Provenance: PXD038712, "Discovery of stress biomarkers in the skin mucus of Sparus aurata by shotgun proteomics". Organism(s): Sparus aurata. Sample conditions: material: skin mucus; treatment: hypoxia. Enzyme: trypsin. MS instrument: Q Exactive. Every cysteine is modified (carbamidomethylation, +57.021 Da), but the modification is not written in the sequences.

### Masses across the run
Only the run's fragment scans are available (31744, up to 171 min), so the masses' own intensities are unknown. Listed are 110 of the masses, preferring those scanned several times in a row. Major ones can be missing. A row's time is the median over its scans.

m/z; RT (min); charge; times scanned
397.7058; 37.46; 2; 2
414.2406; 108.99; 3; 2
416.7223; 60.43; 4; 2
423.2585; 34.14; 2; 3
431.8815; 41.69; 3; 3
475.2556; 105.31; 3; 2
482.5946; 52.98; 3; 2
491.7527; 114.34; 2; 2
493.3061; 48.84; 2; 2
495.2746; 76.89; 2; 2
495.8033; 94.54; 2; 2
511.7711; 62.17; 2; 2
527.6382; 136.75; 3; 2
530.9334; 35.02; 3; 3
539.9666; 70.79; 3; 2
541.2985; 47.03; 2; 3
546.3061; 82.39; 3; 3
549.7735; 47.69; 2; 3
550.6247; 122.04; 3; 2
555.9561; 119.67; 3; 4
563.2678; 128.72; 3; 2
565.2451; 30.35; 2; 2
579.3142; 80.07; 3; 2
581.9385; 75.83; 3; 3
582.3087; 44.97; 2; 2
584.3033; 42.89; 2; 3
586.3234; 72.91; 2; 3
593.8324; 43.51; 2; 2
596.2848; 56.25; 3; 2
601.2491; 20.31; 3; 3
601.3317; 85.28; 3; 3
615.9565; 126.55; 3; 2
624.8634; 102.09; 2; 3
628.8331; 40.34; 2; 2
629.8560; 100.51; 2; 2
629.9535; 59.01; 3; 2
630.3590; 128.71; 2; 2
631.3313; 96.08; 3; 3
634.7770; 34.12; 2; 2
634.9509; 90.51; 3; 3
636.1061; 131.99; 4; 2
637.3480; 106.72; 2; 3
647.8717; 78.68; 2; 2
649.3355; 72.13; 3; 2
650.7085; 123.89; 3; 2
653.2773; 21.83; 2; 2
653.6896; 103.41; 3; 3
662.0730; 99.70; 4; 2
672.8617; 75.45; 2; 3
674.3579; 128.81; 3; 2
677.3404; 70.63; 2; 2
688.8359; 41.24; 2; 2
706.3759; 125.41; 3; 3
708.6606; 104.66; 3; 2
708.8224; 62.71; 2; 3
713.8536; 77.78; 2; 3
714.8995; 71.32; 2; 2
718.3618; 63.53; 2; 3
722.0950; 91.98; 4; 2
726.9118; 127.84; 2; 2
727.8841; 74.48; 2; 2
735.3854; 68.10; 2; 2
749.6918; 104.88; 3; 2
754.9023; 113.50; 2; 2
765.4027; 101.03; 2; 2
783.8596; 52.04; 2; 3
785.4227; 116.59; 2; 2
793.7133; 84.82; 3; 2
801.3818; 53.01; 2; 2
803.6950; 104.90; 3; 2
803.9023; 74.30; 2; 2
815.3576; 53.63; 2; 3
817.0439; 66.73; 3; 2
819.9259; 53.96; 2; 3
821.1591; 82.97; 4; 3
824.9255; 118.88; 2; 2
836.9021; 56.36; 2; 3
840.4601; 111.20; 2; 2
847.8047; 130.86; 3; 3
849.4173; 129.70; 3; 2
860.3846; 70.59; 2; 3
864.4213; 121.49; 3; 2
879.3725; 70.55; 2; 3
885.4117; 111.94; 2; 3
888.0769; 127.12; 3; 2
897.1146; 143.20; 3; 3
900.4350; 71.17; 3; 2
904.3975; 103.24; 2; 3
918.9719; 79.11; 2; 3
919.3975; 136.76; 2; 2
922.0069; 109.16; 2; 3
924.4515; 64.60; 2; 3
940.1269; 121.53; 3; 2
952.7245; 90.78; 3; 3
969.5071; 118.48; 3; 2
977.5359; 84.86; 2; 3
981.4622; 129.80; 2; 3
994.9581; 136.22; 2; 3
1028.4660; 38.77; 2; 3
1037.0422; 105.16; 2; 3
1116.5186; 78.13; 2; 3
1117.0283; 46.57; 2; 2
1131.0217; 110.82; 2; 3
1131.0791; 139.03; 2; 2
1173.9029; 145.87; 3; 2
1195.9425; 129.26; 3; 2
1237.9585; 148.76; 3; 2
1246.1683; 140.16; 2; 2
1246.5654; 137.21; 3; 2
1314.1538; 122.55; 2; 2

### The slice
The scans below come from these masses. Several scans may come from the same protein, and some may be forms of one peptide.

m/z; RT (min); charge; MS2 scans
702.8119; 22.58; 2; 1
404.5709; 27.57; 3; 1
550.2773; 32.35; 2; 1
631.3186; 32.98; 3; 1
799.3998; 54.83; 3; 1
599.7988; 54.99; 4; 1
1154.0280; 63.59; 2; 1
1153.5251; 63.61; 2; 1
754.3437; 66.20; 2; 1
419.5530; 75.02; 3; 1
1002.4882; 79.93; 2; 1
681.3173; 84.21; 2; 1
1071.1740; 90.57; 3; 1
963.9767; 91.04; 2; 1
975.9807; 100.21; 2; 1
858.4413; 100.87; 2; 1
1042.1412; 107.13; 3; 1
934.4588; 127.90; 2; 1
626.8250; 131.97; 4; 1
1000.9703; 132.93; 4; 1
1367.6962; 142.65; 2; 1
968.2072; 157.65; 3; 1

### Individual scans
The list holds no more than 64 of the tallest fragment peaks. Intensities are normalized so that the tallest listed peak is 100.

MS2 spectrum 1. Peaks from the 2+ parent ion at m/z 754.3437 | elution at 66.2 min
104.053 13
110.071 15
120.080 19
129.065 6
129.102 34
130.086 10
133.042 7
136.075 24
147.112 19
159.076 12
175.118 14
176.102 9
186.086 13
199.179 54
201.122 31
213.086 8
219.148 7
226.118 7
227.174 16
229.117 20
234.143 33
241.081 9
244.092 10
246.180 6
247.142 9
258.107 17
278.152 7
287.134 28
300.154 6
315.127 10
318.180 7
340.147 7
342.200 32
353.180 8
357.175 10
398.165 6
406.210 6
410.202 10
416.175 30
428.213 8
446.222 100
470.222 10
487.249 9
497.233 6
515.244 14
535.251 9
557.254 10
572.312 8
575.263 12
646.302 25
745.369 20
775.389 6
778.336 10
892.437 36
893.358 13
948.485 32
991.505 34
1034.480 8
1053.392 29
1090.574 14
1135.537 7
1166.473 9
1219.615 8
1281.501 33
Identified fragments:
147.112: y1 +K
278.152: y2 +M
406.210: y3 +Q
535.251: y4 +E
778.336: y6 +NE
893.358: y7 +D
1053.392: y8 +C
1166.473: y9 +L
1281.501: y10 +D
227.174: b2 +II
342.200: b3 +D
129.102: y1-H2O
130.086: y1-NH3
199.179: a2
104.053: immonium M
133.042: immonium C(cam)
Assignment: IIDLCDNEEQMK (very strong, 99%)
Likely also present: TGQEVVFVAEPDSK (2+), giving b2 159.076, y2 234.143, b3 287.134, b4 416.175, y4 446.222, b5 515.244, y5 575.263, y6 646.302, y7 745.369, y8 892.437, y9 991.505, y10 1090.574, y11 1219.615

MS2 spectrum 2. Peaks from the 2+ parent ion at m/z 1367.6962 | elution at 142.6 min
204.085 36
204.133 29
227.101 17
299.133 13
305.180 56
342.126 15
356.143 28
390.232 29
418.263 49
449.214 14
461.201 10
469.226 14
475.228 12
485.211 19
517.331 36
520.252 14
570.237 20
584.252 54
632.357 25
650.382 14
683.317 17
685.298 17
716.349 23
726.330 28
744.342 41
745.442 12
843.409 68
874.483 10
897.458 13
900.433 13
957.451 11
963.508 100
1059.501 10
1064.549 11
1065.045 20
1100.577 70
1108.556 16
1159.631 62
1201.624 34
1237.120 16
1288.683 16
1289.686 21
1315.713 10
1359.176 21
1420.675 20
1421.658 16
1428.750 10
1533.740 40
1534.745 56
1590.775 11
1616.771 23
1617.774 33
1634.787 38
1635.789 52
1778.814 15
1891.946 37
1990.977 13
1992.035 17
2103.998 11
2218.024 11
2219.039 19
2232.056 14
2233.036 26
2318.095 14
Identified fragments:
204.133: y2 +GK
305.180: y3 +T
418.263: y4 +L
517.331: y5 +V
632.357: y6 +D
745.442: y7 +I
874.483: y8 +E
1100.577: y10 +PE
1201.624: y11 +T
1428.750: y13 +NI
1891.946: y18
1064.549: y20^2 +HV
449.214: b3 +YVW
520.252: b4 +A
744.342: b6 +SH
843.409: b7 +V
900.433: b8 +G
957.451: b9 +G
1533.740: b14
1634.787: b15 +T
2218.024: b20
726.330: b6-H2O
1616.771: b15-H2O
716.349: a6
1359.176: prec-NH3^2
227.101: int PE
356.143: int PEE
469.226: int PEEI
584.252: int PEEID
683.317: int PEEIDV
1065.045: y20^2 M+1
1534.745: b14 M+1
1617.774: b15-H2O M+1
1635.789: b15 M+1
2219.039: b20 M+1
Assignment: YVWASHVGGTFTNITPEEIDVLTGK (very strong, 99%)

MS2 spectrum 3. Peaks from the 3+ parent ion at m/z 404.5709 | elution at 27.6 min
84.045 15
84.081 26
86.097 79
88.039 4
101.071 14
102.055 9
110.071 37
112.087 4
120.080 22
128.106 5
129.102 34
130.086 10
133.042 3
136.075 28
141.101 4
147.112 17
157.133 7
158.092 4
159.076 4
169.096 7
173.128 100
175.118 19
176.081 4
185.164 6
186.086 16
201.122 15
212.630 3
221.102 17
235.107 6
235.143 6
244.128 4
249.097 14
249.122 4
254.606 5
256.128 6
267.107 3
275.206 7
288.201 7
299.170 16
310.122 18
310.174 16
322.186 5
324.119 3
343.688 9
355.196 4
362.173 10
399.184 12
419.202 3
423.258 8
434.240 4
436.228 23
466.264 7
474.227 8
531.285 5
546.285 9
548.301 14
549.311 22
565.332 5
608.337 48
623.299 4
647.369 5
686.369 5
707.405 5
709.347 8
Identified fragments:
147.112: y1 +K
275.206: y2 +K
548.301: y5 +SAD
647.369: y6 +V
355.196: b4
565.332: b6 +PL
129.102: y1-H2O
130.086: y1-NH3
434.240: b5-H2O
84.081: immonium K-NH3
86.097: immonium L/I
88.039: immonium D
Assignment: VPASPLVSADKK (strong, 90%)

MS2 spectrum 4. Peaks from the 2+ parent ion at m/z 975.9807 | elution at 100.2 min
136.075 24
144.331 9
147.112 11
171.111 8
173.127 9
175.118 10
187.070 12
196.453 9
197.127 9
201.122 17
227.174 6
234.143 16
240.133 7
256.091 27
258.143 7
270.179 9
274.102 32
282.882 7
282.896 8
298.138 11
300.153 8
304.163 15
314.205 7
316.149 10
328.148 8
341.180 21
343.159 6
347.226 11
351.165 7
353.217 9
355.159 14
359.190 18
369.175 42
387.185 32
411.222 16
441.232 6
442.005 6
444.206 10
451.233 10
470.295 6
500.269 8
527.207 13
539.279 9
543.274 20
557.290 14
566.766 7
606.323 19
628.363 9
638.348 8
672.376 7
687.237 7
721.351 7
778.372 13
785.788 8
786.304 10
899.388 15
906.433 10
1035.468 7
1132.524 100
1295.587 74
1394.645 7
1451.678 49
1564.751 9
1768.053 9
Identified fragments:
147.112: y1 +K
234.143: y2 +S
347.226: y3 +I
606.323: y5 +CV
721.351: y6 +D
778.372: y7 +G
906.433: y8 +Q
1035.468: y9 +E
1132.524: y10 +P
566.766: y10^2
1295.587: y11 +Y
1394.645: y12 +V
1451.678: y13 +G
1564.751: y14 +I
187.070: b2 +AD
274.102: b3 +S
387.185: b4 +L
500.269: b5 +I
557.290: b6 +G
256.091: b3-H2O
369.175: b4-H2O
539.279: b6-H2O
638.348: b7-H2O
359.190: a4
171.111: int IG
173.127: int SL-CO
201.122: int SL
227.174: int LI
270.179: int IGV
298.138: int DSL-H2O
314.205: int SLI
316.149: int DSL
355.159: int PEQ
527.207: int PEQGD
687.237: int PEQGDC
136.075: immonium Y
Assignment: ADSLIGVYPEQGDCVISK (very strong, 99%)

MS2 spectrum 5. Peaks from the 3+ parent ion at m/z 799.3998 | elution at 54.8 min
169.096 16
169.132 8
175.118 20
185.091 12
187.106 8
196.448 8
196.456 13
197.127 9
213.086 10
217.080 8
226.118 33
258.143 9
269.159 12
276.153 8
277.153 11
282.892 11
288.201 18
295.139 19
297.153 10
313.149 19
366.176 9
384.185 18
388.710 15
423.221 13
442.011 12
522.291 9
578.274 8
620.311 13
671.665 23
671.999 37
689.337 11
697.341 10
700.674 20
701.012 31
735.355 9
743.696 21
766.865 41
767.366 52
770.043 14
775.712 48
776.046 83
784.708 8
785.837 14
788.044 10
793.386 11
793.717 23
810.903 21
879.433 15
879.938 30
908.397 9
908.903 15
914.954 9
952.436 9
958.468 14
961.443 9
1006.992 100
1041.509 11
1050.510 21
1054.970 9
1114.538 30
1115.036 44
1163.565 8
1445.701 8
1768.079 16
Identified fragments:
175.118: y1 +R
620.311: y5
388.710: y6^2 +R
697.341: y13^2
810.903: y15^2 +NI
879.433: y16^2 +H
914.954: y17^2 +A
958.468: y18^2 +S
1006.992: y19^2 +P
1050.510: y20^2 +S
1114.538: y22^2 +GA
775.712: y23^3 +P
169.096: b2 +AP
226.118: b3 +G
297.153: b4 +A
384.185: b5 +S
961.443: y8-NH3
1041.509: y20-H2O^2
366.176: b5-H2O
269.159: a4
793.386: prec-H2O^3
793.717: prec-NH3^3
258.143: int AVS
313.149: int PGAS
776.046: y23^3 M+1
879.938: y16^2 M+1
1115.036: y22^2 M+1
Assignment: APGASPSAHNISSAAVSDRPNFSR (strong, 90%)

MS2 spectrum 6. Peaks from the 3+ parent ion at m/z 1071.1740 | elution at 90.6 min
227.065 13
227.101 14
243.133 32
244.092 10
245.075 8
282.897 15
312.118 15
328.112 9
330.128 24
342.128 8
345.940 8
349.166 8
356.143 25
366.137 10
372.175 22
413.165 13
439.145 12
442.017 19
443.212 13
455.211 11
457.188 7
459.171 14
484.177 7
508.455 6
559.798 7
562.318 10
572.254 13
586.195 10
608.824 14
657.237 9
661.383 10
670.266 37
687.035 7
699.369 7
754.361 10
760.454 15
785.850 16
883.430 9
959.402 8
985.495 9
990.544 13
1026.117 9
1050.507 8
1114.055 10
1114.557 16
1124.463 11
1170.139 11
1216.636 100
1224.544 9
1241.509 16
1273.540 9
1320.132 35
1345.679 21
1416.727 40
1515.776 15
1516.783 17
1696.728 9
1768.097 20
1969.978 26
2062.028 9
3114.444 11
Identified fragments: -
Assignment: unidentified

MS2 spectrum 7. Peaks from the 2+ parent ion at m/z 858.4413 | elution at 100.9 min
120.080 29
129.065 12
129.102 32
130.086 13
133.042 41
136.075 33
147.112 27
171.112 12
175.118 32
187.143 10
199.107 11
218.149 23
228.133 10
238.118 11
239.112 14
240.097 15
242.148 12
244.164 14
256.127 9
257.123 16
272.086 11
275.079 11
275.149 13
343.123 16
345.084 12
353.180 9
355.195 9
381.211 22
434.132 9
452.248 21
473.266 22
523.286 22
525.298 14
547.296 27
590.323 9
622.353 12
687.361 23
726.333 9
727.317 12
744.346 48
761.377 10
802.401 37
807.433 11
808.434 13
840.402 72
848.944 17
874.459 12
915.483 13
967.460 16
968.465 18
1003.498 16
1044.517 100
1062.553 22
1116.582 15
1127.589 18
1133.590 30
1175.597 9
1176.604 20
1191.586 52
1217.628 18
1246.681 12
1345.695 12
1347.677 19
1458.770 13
Identified fragments:
175.118: y1 +R
547.296: y4 +PFQ
1044.517: y9
1191.586: y10 +F
1347.677: y12 +GV
171.112: b2 +LG
525.298: b6
238.118: int GPT-H2O
256.127: int GPT
355.195: int PTGV
120.080: immonium F
Assignment: LGPTGVFPSNAQPFQR (strong, 90%)

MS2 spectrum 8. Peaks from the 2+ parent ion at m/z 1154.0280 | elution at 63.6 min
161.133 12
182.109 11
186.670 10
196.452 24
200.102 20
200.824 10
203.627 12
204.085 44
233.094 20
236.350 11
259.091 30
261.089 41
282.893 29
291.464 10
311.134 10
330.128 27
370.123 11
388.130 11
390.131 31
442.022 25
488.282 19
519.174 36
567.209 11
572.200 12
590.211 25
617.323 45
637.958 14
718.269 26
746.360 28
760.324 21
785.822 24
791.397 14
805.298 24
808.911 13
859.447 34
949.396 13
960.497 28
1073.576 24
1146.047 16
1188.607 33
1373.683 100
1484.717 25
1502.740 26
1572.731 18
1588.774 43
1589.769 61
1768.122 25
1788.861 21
Identified fragments:
488.282: y4
617.323: y5 +E
746.360: y6 +E
859.447: y7 +L
960.497: y8 +T
1073.576: y9 +L
1188.607: y10 +D
1373.683: y12 +GQ
1588.774: y14 +SQ
261.089: b2 +ME
390.131: b3 +E
519.174: b4 +E
590.211: b5 +A
718.269: b6 +Q
805.298: b7 +S
1484.717: y13-NH3
572.200: b5-H2O
233.094: a2
200.102: int AQ
259.091: int EE
330.128: int EEA
370.123: int EEE-H2O
388.130: int EEE
1589.769: y14 M+1
Assignment: MEEEAQSQGQDLTLEENQVK as its M+1 isotope (strong, 95%)

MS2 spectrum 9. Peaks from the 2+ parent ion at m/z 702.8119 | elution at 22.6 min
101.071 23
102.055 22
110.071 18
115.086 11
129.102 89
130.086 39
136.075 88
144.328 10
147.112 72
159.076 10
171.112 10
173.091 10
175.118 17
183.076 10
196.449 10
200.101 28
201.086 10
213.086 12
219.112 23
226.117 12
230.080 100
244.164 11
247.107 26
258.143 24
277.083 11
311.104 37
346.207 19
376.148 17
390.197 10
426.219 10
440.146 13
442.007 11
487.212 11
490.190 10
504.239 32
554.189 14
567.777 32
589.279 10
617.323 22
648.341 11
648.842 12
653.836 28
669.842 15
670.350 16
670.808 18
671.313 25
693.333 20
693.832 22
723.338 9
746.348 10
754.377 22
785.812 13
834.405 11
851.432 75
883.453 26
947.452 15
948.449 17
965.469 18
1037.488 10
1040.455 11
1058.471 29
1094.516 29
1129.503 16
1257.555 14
Identified fragments:
147.112: y1 +K
390.197: y3 +NE
504.239: y4 +N
617.323: y5 +L
754.377: y6 +H
851.432: y7 +P
426.219: y7^2
965.469: y8 +N
1094.516: y9 +E
311.104: b2 +YM(+15.99)
440.146: b3 +E
554.189: b4 +N
129.102: y1-H2O
130.086: y1-NH3
258.143: y2-H2O
487.212: y4-NH3
834.405: y7-NH3
948.449: y8-NH3
247.107: b2-CH4SO
376.148: b3-CH4SO
490.190: b4-CH4SO
670.808: prec-CH4SO^2
277.083: int M(+15.99)E
102.055: immonium E
110.071: immonium H
136.075: immonium Y
671.313: prec-CH4SO^2 M+1
Assignment: YM(+15.99)ENPHLNNEK (very strong, 99%)

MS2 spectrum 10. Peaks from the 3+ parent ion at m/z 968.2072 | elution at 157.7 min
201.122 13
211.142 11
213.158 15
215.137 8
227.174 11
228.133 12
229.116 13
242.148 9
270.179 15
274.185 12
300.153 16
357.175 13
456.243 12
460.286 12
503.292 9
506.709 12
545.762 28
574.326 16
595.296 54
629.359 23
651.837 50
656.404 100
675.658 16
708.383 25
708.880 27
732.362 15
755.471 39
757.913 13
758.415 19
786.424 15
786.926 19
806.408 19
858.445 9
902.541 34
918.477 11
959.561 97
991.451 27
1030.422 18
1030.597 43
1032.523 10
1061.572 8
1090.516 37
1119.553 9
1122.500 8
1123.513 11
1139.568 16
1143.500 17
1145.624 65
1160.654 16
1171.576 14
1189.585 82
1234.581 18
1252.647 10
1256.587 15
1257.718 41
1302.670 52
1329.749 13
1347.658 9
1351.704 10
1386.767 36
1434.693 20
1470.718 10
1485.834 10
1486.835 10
Identified fragments:
274.185: y2 +VR
460.286: y4 +SV
656.404: y6 +PV
755.471: y7 +V
902.541: y8 +F
959.561: y9 +G
1030.597: y10 +A
1145.624: y11 +D
1329.749: y13 +AL
1386.767: y14 +G
1485.834: y15 +V
211.142: b2 +LP
991.451: b9
1090.516: b10 +V
1189.585: b11 +V
1302.670: b12 +I
1171.576: b11-H2O
201.122: int LD-CO
213.158: int VI
227.174: int II
228.133: int VGA
229.116: int LD
242.148: int GAL
270.179: int IVG
300.153: int ALD
357.175: int GALD
1486.835: y15 M+1
Assignment: LPTQTGMFDVVIIVGALDAGFVPVSVVR as its M+2 isotope (very strong, 98%)

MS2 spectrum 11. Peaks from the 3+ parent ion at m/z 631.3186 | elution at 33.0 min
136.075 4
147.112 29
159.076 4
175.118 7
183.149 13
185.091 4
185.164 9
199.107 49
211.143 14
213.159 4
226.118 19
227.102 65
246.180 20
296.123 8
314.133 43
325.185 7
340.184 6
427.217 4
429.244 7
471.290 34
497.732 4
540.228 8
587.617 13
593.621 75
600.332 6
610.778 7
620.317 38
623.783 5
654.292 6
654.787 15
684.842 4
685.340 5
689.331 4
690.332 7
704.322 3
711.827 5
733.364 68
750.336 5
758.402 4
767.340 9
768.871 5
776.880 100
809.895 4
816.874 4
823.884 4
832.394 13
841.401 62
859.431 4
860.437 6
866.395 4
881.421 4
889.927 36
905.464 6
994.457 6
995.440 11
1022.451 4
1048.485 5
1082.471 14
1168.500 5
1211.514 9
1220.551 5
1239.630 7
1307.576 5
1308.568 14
Identified fragments:
147.112: y1 +K
246.180: y2 +V
471.290: y4 +PQ
600.332: y5 +E
1239.630: y10
620.317: y10^2
684.842: y11^2 +E
733.364: y12^2 +P
776.880: y13^2 +S
841.401: y14^2 +E
889.927: y15^2 +P
593.621: y15^3
211.143: b2 +IP
340.184: b3 +E
427.217: b4 +S
823.884: b14^2
832.394: y14-H2O^2
881.421: y15-NH3^2
183.149: a2
185.091: int SP
199.107: int PE-CO
226.118: int PQ
227.102: int PE
296.123: int PES-H2O
314.133: int PES
325.185: int PQV
540.228: int PESPE
685.340: y11^2 M+1
Assignment: IPESPEPQREEEPQVK (very strong, 99%)

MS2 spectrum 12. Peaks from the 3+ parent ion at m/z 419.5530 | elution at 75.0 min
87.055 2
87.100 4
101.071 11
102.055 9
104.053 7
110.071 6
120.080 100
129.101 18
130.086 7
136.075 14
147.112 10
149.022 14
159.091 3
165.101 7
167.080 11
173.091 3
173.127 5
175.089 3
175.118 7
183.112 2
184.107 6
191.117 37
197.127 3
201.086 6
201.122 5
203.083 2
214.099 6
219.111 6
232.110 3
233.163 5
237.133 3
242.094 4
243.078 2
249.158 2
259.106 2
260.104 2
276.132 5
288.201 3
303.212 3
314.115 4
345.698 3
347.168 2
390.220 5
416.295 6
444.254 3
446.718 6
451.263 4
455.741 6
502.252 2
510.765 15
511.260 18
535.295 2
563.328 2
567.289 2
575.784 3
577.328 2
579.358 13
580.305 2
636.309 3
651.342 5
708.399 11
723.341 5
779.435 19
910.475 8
Identified fragments:
147.112: y1 +K
303.212: y2 +R
416.295: y3 +L
579.358: y4 +Y
708.399: y5 +E
779.435: y6 +A
390.220: y6^2
910.475: y7 +M
455.741: y7^2
219.111: b2 +AF
347.168: b3 +Q
129.101: y1-H2O
130.086: y1-NH3
345.698: y5-H2O^2
510.765: y8-H2O^2
511.260: y8-NH3^2
191.117: a2
173.091: int AE-CO
175.089: int MA-CO
201.086: int AE
203.083: int MA
232.110: int QM-CO
260.104: int QM
276.132: int FQ
101.071: immonium Q
102.055: immonium E
104.053: immonium M
120.080: immonium F
136.075: immonium Y
Assignment: AFQMAEYLRK (very strong, 99%)

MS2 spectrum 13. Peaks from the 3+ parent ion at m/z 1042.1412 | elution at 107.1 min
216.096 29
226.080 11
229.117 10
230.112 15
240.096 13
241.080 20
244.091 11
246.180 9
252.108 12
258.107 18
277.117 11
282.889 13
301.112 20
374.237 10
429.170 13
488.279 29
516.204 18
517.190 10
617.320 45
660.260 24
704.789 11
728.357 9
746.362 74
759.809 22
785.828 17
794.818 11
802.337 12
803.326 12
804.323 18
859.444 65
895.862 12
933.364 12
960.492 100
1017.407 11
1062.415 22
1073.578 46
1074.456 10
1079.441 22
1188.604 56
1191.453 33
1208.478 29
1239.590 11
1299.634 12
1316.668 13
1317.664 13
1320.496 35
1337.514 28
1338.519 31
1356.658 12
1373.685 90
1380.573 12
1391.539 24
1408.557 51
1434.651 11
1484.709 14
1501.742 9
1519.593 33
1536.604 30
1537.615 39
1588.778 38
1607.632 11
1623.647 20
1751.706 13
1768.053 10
Identified fragments:
246.180: y2 +VK
374.237: y3 +Q
488.279: y4 +N
617.320: y5 +E
746.362: y6 +E
859.444: y7 +L
960.492: y8 +T
1073.578: y9 +L
1188.604: y10 +D
1316.668: y11 +Q
1373.685: y12 +G
1501.742: y13 +Q
1588.778: y14 +S
258.107: b2 +QE
1079.441: b8
1208.478: b9 +E
1337.514: b10 +E
1408.557: b11 +A
704.789: b11^2
1536.604: b12 +Q
1623.647: b13 +S
1751.706: b14 +Q
728.357: y6-H2O
1299.634: y11-NH3
1356.658: y12-NH3
1484.709: y13-NH3
240.096: b2-H2O
241.080: b2-NH3
516.204: b4-H2O
517.190: b4-NH3
802.337: b6-NH3
933.364: b7-NH3
1062.415: b8-NH3
1191.453: b9-NH3
1320.496: b10-NH3
660.260: b10-H2O^2
1391.539: b11-NH3
1519.593: b12-NH3
759.809: b12-H2O^2
803.326: b13-H2O^2
895.862: b15-H2O^2
1017.407: b17-H2O^2
230.112: a2
1380.573: a11
216.096: int QS
229.117: int DL
244.091: int QD
277.117: int EF
301.112: int GQD
429.170: int QGQD
1317.664: y11 M+1
1338.519: b10 M+1
1537.615: b12 M+1
Assignment: QEFEERMEEEAQSQGQDLTLEENQVK (very strong, 99%)

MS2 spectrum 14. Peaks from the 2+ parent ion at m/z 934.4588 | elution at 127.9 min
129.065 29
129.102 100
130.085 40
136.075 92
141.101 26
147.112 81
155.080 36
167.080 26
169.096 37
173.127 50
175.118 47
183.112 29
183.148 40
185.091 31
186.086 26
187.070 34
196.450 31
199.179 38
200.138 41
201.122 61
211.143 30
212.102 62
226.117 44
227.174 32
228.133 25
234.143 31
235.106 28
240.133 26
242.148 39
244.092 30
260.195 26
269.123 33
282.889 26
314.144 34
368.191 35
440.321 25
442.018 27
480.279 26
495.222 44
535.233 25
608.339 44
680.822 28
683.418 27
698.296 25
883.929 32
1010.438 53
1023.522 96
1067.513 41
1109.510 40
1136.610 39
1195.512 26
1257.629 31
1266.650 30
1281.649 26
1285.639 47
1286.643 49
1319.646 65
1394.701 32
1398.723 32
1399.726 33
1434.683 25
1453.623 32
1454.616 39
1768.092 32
Identified fragments:
147.112: y1 +K
260.195: y2 +I
480.279: y4 +GY
608.339: y5 +Q
1023.522: y9
1136.610: y10 +I
1394.701: y12 +EE
129.065: b2 +AG
129.102: y1-H2O
130.085: y1-NH3
244.092: int GEG
136.075: immonium Y
Assignment: AGEGGTEEIGNMIQGYIK as its M+1 isotope (strong, 90%)

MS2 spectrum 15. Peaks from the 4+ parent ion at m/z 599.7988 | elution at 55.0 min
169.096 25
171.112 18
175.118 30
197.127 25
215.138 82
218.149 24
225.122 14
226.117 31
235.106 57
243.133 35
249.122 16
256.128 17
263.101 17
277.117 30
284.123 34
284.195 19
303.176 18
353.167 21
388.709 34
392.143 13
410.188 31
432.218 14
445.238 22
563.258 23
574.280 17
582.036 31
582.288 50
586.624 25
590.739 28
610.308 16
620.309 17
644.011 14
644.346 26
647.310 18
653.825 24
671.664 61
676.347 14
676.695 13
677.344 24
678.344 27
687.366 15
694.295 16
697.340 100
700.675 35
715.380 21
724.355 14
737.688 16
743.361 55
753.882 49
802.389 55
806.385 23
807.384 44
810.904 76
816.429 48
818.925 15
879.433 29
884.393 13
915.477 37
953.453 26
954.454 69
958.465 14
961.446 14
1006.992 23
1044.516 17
Same neutral mass as scan 5, in a different charge state and at about the same time. Recurring here: that scan's y1, y5, y6^2, y13^2, y15^2, y16^2, y18^2 and y19^2.
Identified fragments:
175.118: y1 +R
620.309: y5
388.709: y6^2 +R
610.308: y11^2
653.825: y12^2 +S
697.340: y13^2 +S
753.882: y14^2 +I
810.904: y15^2 +N
879.433: y16^2 +H
586.624: y16^3
958.465: y18^2 +SA
1006.992: y19^2 +P
671.664: y19^3
700.675: y20^3 +S
724.355: y21^3 +A
743.361: y22^3 +G
582.036: y23^4 +P
169.096: b2 +AP
226.117: b3 +G
961.446: y8-NH3
802.389: y15-NH3^2
256.128: int ASP
582.288: y23^4 M+1
Assignment: APGASPSAHNISSAAVSDRPNFSR (very strong, 99%)

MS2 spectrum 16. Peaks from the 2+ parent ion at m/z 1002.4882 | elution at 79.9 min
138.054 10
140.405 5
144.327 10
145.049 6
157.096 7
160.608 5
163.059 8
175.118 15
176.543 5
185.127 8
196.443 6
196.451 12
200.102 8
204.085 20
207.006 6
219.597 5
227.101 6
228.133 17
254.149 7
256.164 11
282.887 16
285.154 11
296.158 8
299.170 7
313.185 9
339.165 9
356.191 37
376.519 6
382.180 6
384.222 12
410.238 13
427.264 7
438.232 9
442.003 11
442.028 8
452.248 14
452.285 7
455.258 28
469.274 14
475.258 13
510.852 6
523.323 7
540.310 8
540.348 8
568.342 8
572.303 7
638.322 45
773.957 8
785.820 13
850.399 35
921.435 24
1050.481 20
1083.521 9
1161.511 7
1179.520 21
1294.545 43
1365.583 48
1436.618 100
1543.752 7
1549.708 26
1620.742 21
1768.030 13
Identified fragments:
175.118: y1 +R
475.258: y5
638.322: y6 +Y
850.399: y8 +PD
921.435: y9 +A
1050.481: y10 +E
1179.520: y11 +E
1294.545: y12 +D
1365.583: y13 +A
1436.618: y14 +A
1549.708: y15 +I
1620.742: y16 +A
157.096: b2 +VG
256.164: b3 +V
384.222: b4 +Q
455.258: b5 +A
568.342: b6 +I
1083.521: b11
1161.511: y11-H2O
438.232: b5-NH3
427.264: a5
540.348: a6
185.127: int AI
200.102: int QA
228.133: int VQ
285.154: int GVQ
299.170: int VQA
313.185: int QAI
356.191: int GVQA
Assignment: VGVQAIAADEEAPDYGSGVR (very strong, 99%)

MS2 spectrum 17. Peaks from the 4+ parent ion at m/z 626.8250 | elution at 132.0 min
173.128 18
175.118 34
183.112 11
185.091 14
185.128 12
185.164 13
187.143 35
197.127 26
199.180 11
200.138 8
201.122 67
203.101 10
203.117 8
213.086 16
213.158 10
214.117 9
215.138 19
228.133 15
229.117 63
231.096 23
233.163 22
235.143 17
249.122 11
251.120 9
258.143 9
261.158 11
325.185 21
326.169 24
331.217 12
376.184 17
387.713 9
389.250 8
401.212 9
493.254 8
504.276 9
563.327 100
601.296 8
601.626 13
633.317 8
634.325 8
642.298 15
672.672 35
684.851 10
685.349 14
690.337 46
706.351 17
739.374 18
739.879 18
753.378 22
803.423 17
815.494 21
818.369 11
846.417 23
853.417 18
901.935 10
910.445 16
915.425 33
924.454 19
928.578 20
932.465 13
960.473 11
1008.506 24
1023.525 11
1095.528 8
Identified fragments:
175.118: y1 +R
331.217: y2 +R
387.713: y7^2
634.325: y12^2
684.851: y13^2 +T
753.378: y14^2 +H
846.417: y15^2 +W
910.445: y16^2 +Q
1008.506: y18^2 +PV
672.672: y18^3
229.117: b2 +VE
376.184: b3 +F
601.296: b16^3
901.935: y16-NH3^2
201.122: a2
258.143: int TGV
325.185: int PVQ
601.626: b16^3 M+1
685.349: y13^2 M+1
Assignment: VEFLPVQWHTALHGDATGVDRR (very strong, 99%)

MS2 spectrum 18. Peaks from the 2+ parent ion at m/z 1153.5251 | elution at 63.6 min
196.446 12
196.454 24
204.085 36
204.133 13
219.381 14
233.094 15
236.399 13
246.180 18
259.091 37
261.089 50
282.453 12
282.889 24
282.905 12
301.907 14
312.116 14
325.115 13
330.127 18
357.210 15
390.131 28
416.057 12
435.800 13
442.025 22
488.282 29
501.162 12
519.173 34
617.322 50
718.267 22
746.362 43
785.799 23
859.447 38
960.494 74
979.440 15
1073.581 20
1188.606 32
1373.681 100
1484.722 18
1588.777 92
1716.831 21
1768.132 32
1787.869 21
Relative to scan 13, this peptide measures about 818.37 Da lighter. Shared peaks include that scan's y5, y6, y7, y8, y9, y10, y12 and y14.
Identified fragments:
246.180: y2 +VK
488.282: y4 +NQ
617.322: y5 +E
746.362: y6 +E
859.447: y7 +L
960.494: y8 +T
1073.581: y9 +L
1188.606: y10 +D
1373.681: y12 +GQ
1588.777: y14 +SQ
1716.831: y15 +Q
1787.869: y16 +A
261.089: b2 +ME
390.131: b3 +E
519.173: b4 +E
718.267: b6 +AQ
357.210: y3-NH3
1484.722: y13-NH3
501.162: b4-H2O
233.094: a2
259.091: int EE
312.116: int EEA-H2O
330.127: int EEA
Assignment: MEEEAQSQGQDLTLEENQVK (very strong, 99%)

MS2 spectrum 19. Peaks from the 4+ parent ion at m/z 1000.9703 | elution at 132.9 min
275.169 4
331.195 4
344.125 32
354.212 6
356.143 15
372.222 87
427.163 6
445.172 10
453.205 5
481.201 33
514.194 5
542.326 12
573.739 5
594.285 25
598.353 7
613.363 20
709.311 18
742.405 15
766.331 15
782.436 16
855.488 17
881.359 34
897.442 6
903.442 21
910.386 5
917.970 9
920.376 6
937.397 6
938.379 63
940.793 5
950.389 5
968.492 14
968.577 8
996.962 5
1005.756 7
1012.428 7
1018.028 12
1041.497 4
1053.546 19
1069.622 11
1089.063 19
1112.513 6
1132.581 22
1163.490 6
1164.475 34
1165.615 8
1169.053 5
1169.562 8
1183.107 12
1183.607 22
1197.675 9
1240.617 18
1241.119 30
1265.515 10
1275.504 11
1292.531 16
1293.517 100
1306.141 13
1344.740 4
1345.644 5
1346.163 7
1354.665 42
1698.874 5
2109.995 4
Identified fragments:
1306.141: y21^2
1354.665: y22^2 +P
903.442: y22^3
1293.517: b12
1345.644: y22-H2O^2
1346.163: y22-NH3^2
Assignment: NGAGNLM(+15.99)DFLDEPFPDVGTYEDFHTIDWLREKSR (weak, 55%); else something else (weak, 45%)

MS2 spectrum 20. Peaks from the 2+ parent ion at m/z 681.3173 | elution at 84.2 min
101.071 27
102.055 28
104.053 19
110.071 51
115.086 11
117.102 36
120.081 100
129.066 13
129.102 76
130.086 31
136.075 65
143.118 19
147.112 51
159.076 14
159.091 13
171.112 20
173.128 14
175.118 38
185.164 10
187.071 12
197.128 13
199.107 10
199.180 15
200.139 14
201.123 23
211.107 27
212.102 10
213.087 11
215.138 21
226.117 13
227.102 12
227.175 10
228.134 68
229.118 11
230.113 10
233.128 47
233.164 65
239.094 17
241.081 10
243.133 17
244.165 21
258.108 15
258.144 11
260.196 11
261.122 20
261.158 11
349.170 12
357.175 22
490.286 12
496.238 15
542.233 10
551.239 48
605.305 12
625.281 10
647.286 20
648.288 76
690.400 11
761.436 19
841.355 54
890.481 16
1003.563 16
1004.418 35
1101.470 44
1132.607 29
Identified fragments:
147.112: y1 +K
349.170: y3 +SD
496.238: y4 +F
625.281: y5 +E
841.355: y7 +SE
1004.418: y8 +Y
1101.470: y9 +P
551.239: y9^2
261.158: b2 +FI
129.102: y1-H2O
130.086: y1-NH3
542.233: y9-H2O^2
233.164: a2
102.055: immonium E
120.081: immonium F
136.075: immonium Y
Assignment: FIPYSEEFSDK (very strong, 99%)

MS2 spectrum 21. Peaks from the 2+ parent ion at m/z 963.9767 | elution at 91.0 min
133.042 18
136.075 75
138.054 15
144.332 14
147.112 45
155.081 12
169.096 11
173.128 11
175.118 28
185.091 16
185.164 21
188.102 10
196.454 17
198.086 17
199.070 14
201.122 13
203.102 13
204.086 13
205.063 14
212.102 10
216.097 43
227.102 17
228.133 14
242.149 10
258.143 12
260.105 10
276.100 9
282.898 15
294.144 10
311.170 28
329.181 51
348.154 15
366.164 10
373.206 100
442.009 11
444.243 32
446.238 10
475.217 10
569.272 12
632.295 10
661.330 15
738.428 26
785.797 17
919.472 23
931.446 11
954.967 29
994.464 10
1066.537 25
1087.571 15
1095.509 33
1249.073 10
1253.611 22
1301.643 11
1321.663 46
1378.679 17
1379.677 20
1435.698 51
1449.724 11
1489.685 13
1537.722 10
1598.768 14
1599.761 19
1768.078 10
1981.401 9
Identified fragments:
147.112: y1 +K
373.206: y3 +PE
444.243: y4 +A
919.472: y9
1066.537: y10 +F
1321.663: y13 +PGT
661.330: y13^2
1378.679: y14 +G
1435.698: y15 +G
1598.768: y16 +Y
216.097: b2 +QS
329.181: b3 +L
1095.509: b11
258.143: y2-H2O
198.086: b2-H2O
199.070: b2-NH3
311.170: b3-H2O
475.217: b4-NH3
1537.722: b16-NH3
188.102: a2
954.967: prec-H2O^2
155.081: int GP
169.096: int AP
173.128: int SL-CO
201.122: int SL
212.102: int GGP
227.102: int PE
136.075: immonium Y
1379.677: y14 M+1
1599.761: y16 M+1
Assignment: QSLYGGPGTFSSTSLAPEK (very strong, 99%)

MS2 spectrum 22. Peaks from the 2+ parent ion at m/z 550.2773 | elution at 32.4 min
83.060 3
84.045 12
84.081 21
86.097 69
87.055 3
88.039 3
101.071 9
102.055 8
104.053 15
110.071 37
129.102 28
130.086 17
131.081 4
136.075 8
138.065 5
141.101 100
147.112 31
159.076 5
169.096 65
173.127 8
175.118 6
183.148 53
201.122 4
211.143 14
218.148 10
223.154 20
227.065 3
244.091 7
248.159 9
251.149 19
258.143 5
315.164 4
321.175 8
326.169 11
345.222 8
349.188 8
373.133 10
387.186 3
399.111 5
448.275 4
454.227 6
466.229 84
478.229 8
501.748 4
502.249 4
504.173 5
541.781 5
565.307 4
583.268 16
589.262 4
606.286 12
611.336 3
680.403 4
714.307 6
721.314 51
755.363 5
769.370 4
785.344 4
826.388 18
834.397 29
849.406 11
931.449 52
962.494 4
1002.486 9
Identified fragments:
147.112: y1 +K
218.148: y2 +A
349.188: y3 +M
478.229: y4 +E
606.286: y5 +Q
721.314: y6 +D
834.397: y7 +I
931.449: y8 +P
466.229: y8^2
1002.486: y9 +A
501.748: y9^2
169.096: b2 +PA
129.102: y1-H2O
130.086: y1-NH3
201.122: y2-NH3
589.262: y5-NH3
141.101: a2
183.148: int PI-CO
211.143: int PI
244.091: int DQ
326.169: int PID
373.133: int DQE
454.227: int PIDQ
504.173: int DQEM
583.268: int PIDQE
714.307: int PIDQEM
84.045: immonium E-H2O
84.081: immonium K-NH3
86.097: immonium L/I
88.039: immonium D
101.071: immonium Q
102.055: immonium E
104.053: immonium M
502.249: y9^2 M+1
Assignment: PAPIDQEMAK (strong, 90%); else HLSLNMQEK (very weak, 5%)

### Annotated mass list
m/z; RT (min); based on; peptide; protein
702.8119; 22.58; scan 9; YM(+15.99)ENPHLNNEK; Methyltransferase-like protein 27 (A0A671UQD7)
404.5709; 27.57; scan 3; VPASPLVSADKK; MARK2
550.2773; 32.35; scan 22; PAPIDQEMAK; SARS1
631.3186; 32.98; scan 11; IPESPEPQREEEPQVK; SEC23IP
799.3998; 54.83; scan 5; APGASPSAHNISSAAVSDRPNFSR; MARK2
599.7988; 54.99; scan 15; APGASPSAHNISSAAVSDRPNFSR; MARK2
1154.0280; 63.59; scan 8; MEEEAQSQGQDLTLEENQVK as its M+1 isotope; SMC1A
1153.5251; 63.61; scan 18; MEEEAQSQGQDLTLEENQVK; SMC1A
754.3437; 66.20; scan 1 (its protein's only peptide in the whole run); IIDLCDNEEQMK; Ubiquitin-like domain-containing protein (A0A671V2H7) (rests on one peptide)
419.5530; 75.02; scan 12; AFQMAEYLRK; pfn2
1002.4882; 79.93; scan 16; VGVQAIAADEEAPDYGSGVR; KIF1B
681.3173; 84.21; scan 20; FIPYSEEFSDK; SEC23IP
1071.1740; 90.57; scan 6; unlabelled; -
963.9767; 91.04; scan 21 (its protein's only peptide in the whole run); QSLYGGPGTFSSTSLAPEK; KIF21A (rests on one peptide)
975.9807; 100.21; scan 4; ADSLIGVYPEQGDCVISK; SMC1A
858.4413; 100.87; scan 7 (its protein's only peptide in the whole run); LGPTGVFPSNAQPFQR; WDFY3 (rests on one peptide)
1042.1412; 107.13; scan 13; QEFEERMEEEAQSQGQDLTLEENQVK; SMC1A
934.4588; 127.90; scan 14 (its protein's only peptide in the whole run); AGEGGTEEIGNMIQGYIK as its M+1 isotope; KIF21A (rests on one peptide)
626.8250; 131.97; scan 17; VEFLPVQWHTALHGDATGVDRR; SEC23IP
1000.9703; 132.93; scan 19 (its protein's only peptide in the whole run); NGAGNLM(+15.99)DFLDEPFPDVGTYEDFHTIDWLREKSR (uncertain); CLCN4, if the peptide is right (rests on one peptide)
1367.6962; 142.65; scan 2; YVWASHVGGTFTNITPEEIDVLTGK; pfn2
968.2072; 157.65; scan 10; LPTQTGMFDVVIIVGALDAGFVPVSVVR as its M+2 isotope; Methyltransferase-like protein 27 (A0A671UQD7)

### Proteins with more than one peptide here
- Scans 2 and 12: 2 peptides of Profilin (pfn2, A0A671Z4F9). These scans cover residues 29-53 and 127-136 of its 139 residues.
- Scans 3, 5 and 15: 2 peptides of MAP/microtubule affinity-regulating kinase 3 (MARK2, A0A671TNB3). These scans cover residues 439-450 and 542-565 of its 790 residues.
- Scans 4, 8, 13 and 18: 3 peptides of Structural maintenance of chromosomes protein (SMC1A, A0A671XB76). These scans cover residues 348-373 and 1196-1213 of its 1231 residues.
- Scans 9 and 10: 2 peptides of Methyltransferase-like protein 27 (LOC115591624, A0A671UQD7). These scans cover residues 123-150 and 205-215 of its 241 residues.
- Scans 11, 17 and 20: 3 peptides of SEC23 interacting protein (SEC23IP, A0A671XRP5). These scans cover residues 335-345, 475-496 and 894-909 of its 971 residues.
- Scans 14 and 21: 2 peptides of Kinesin family member 21A (KIF21A, A0A671UFZ9). These scans cover residues 459-476 and 506-524 of its 1586 residues.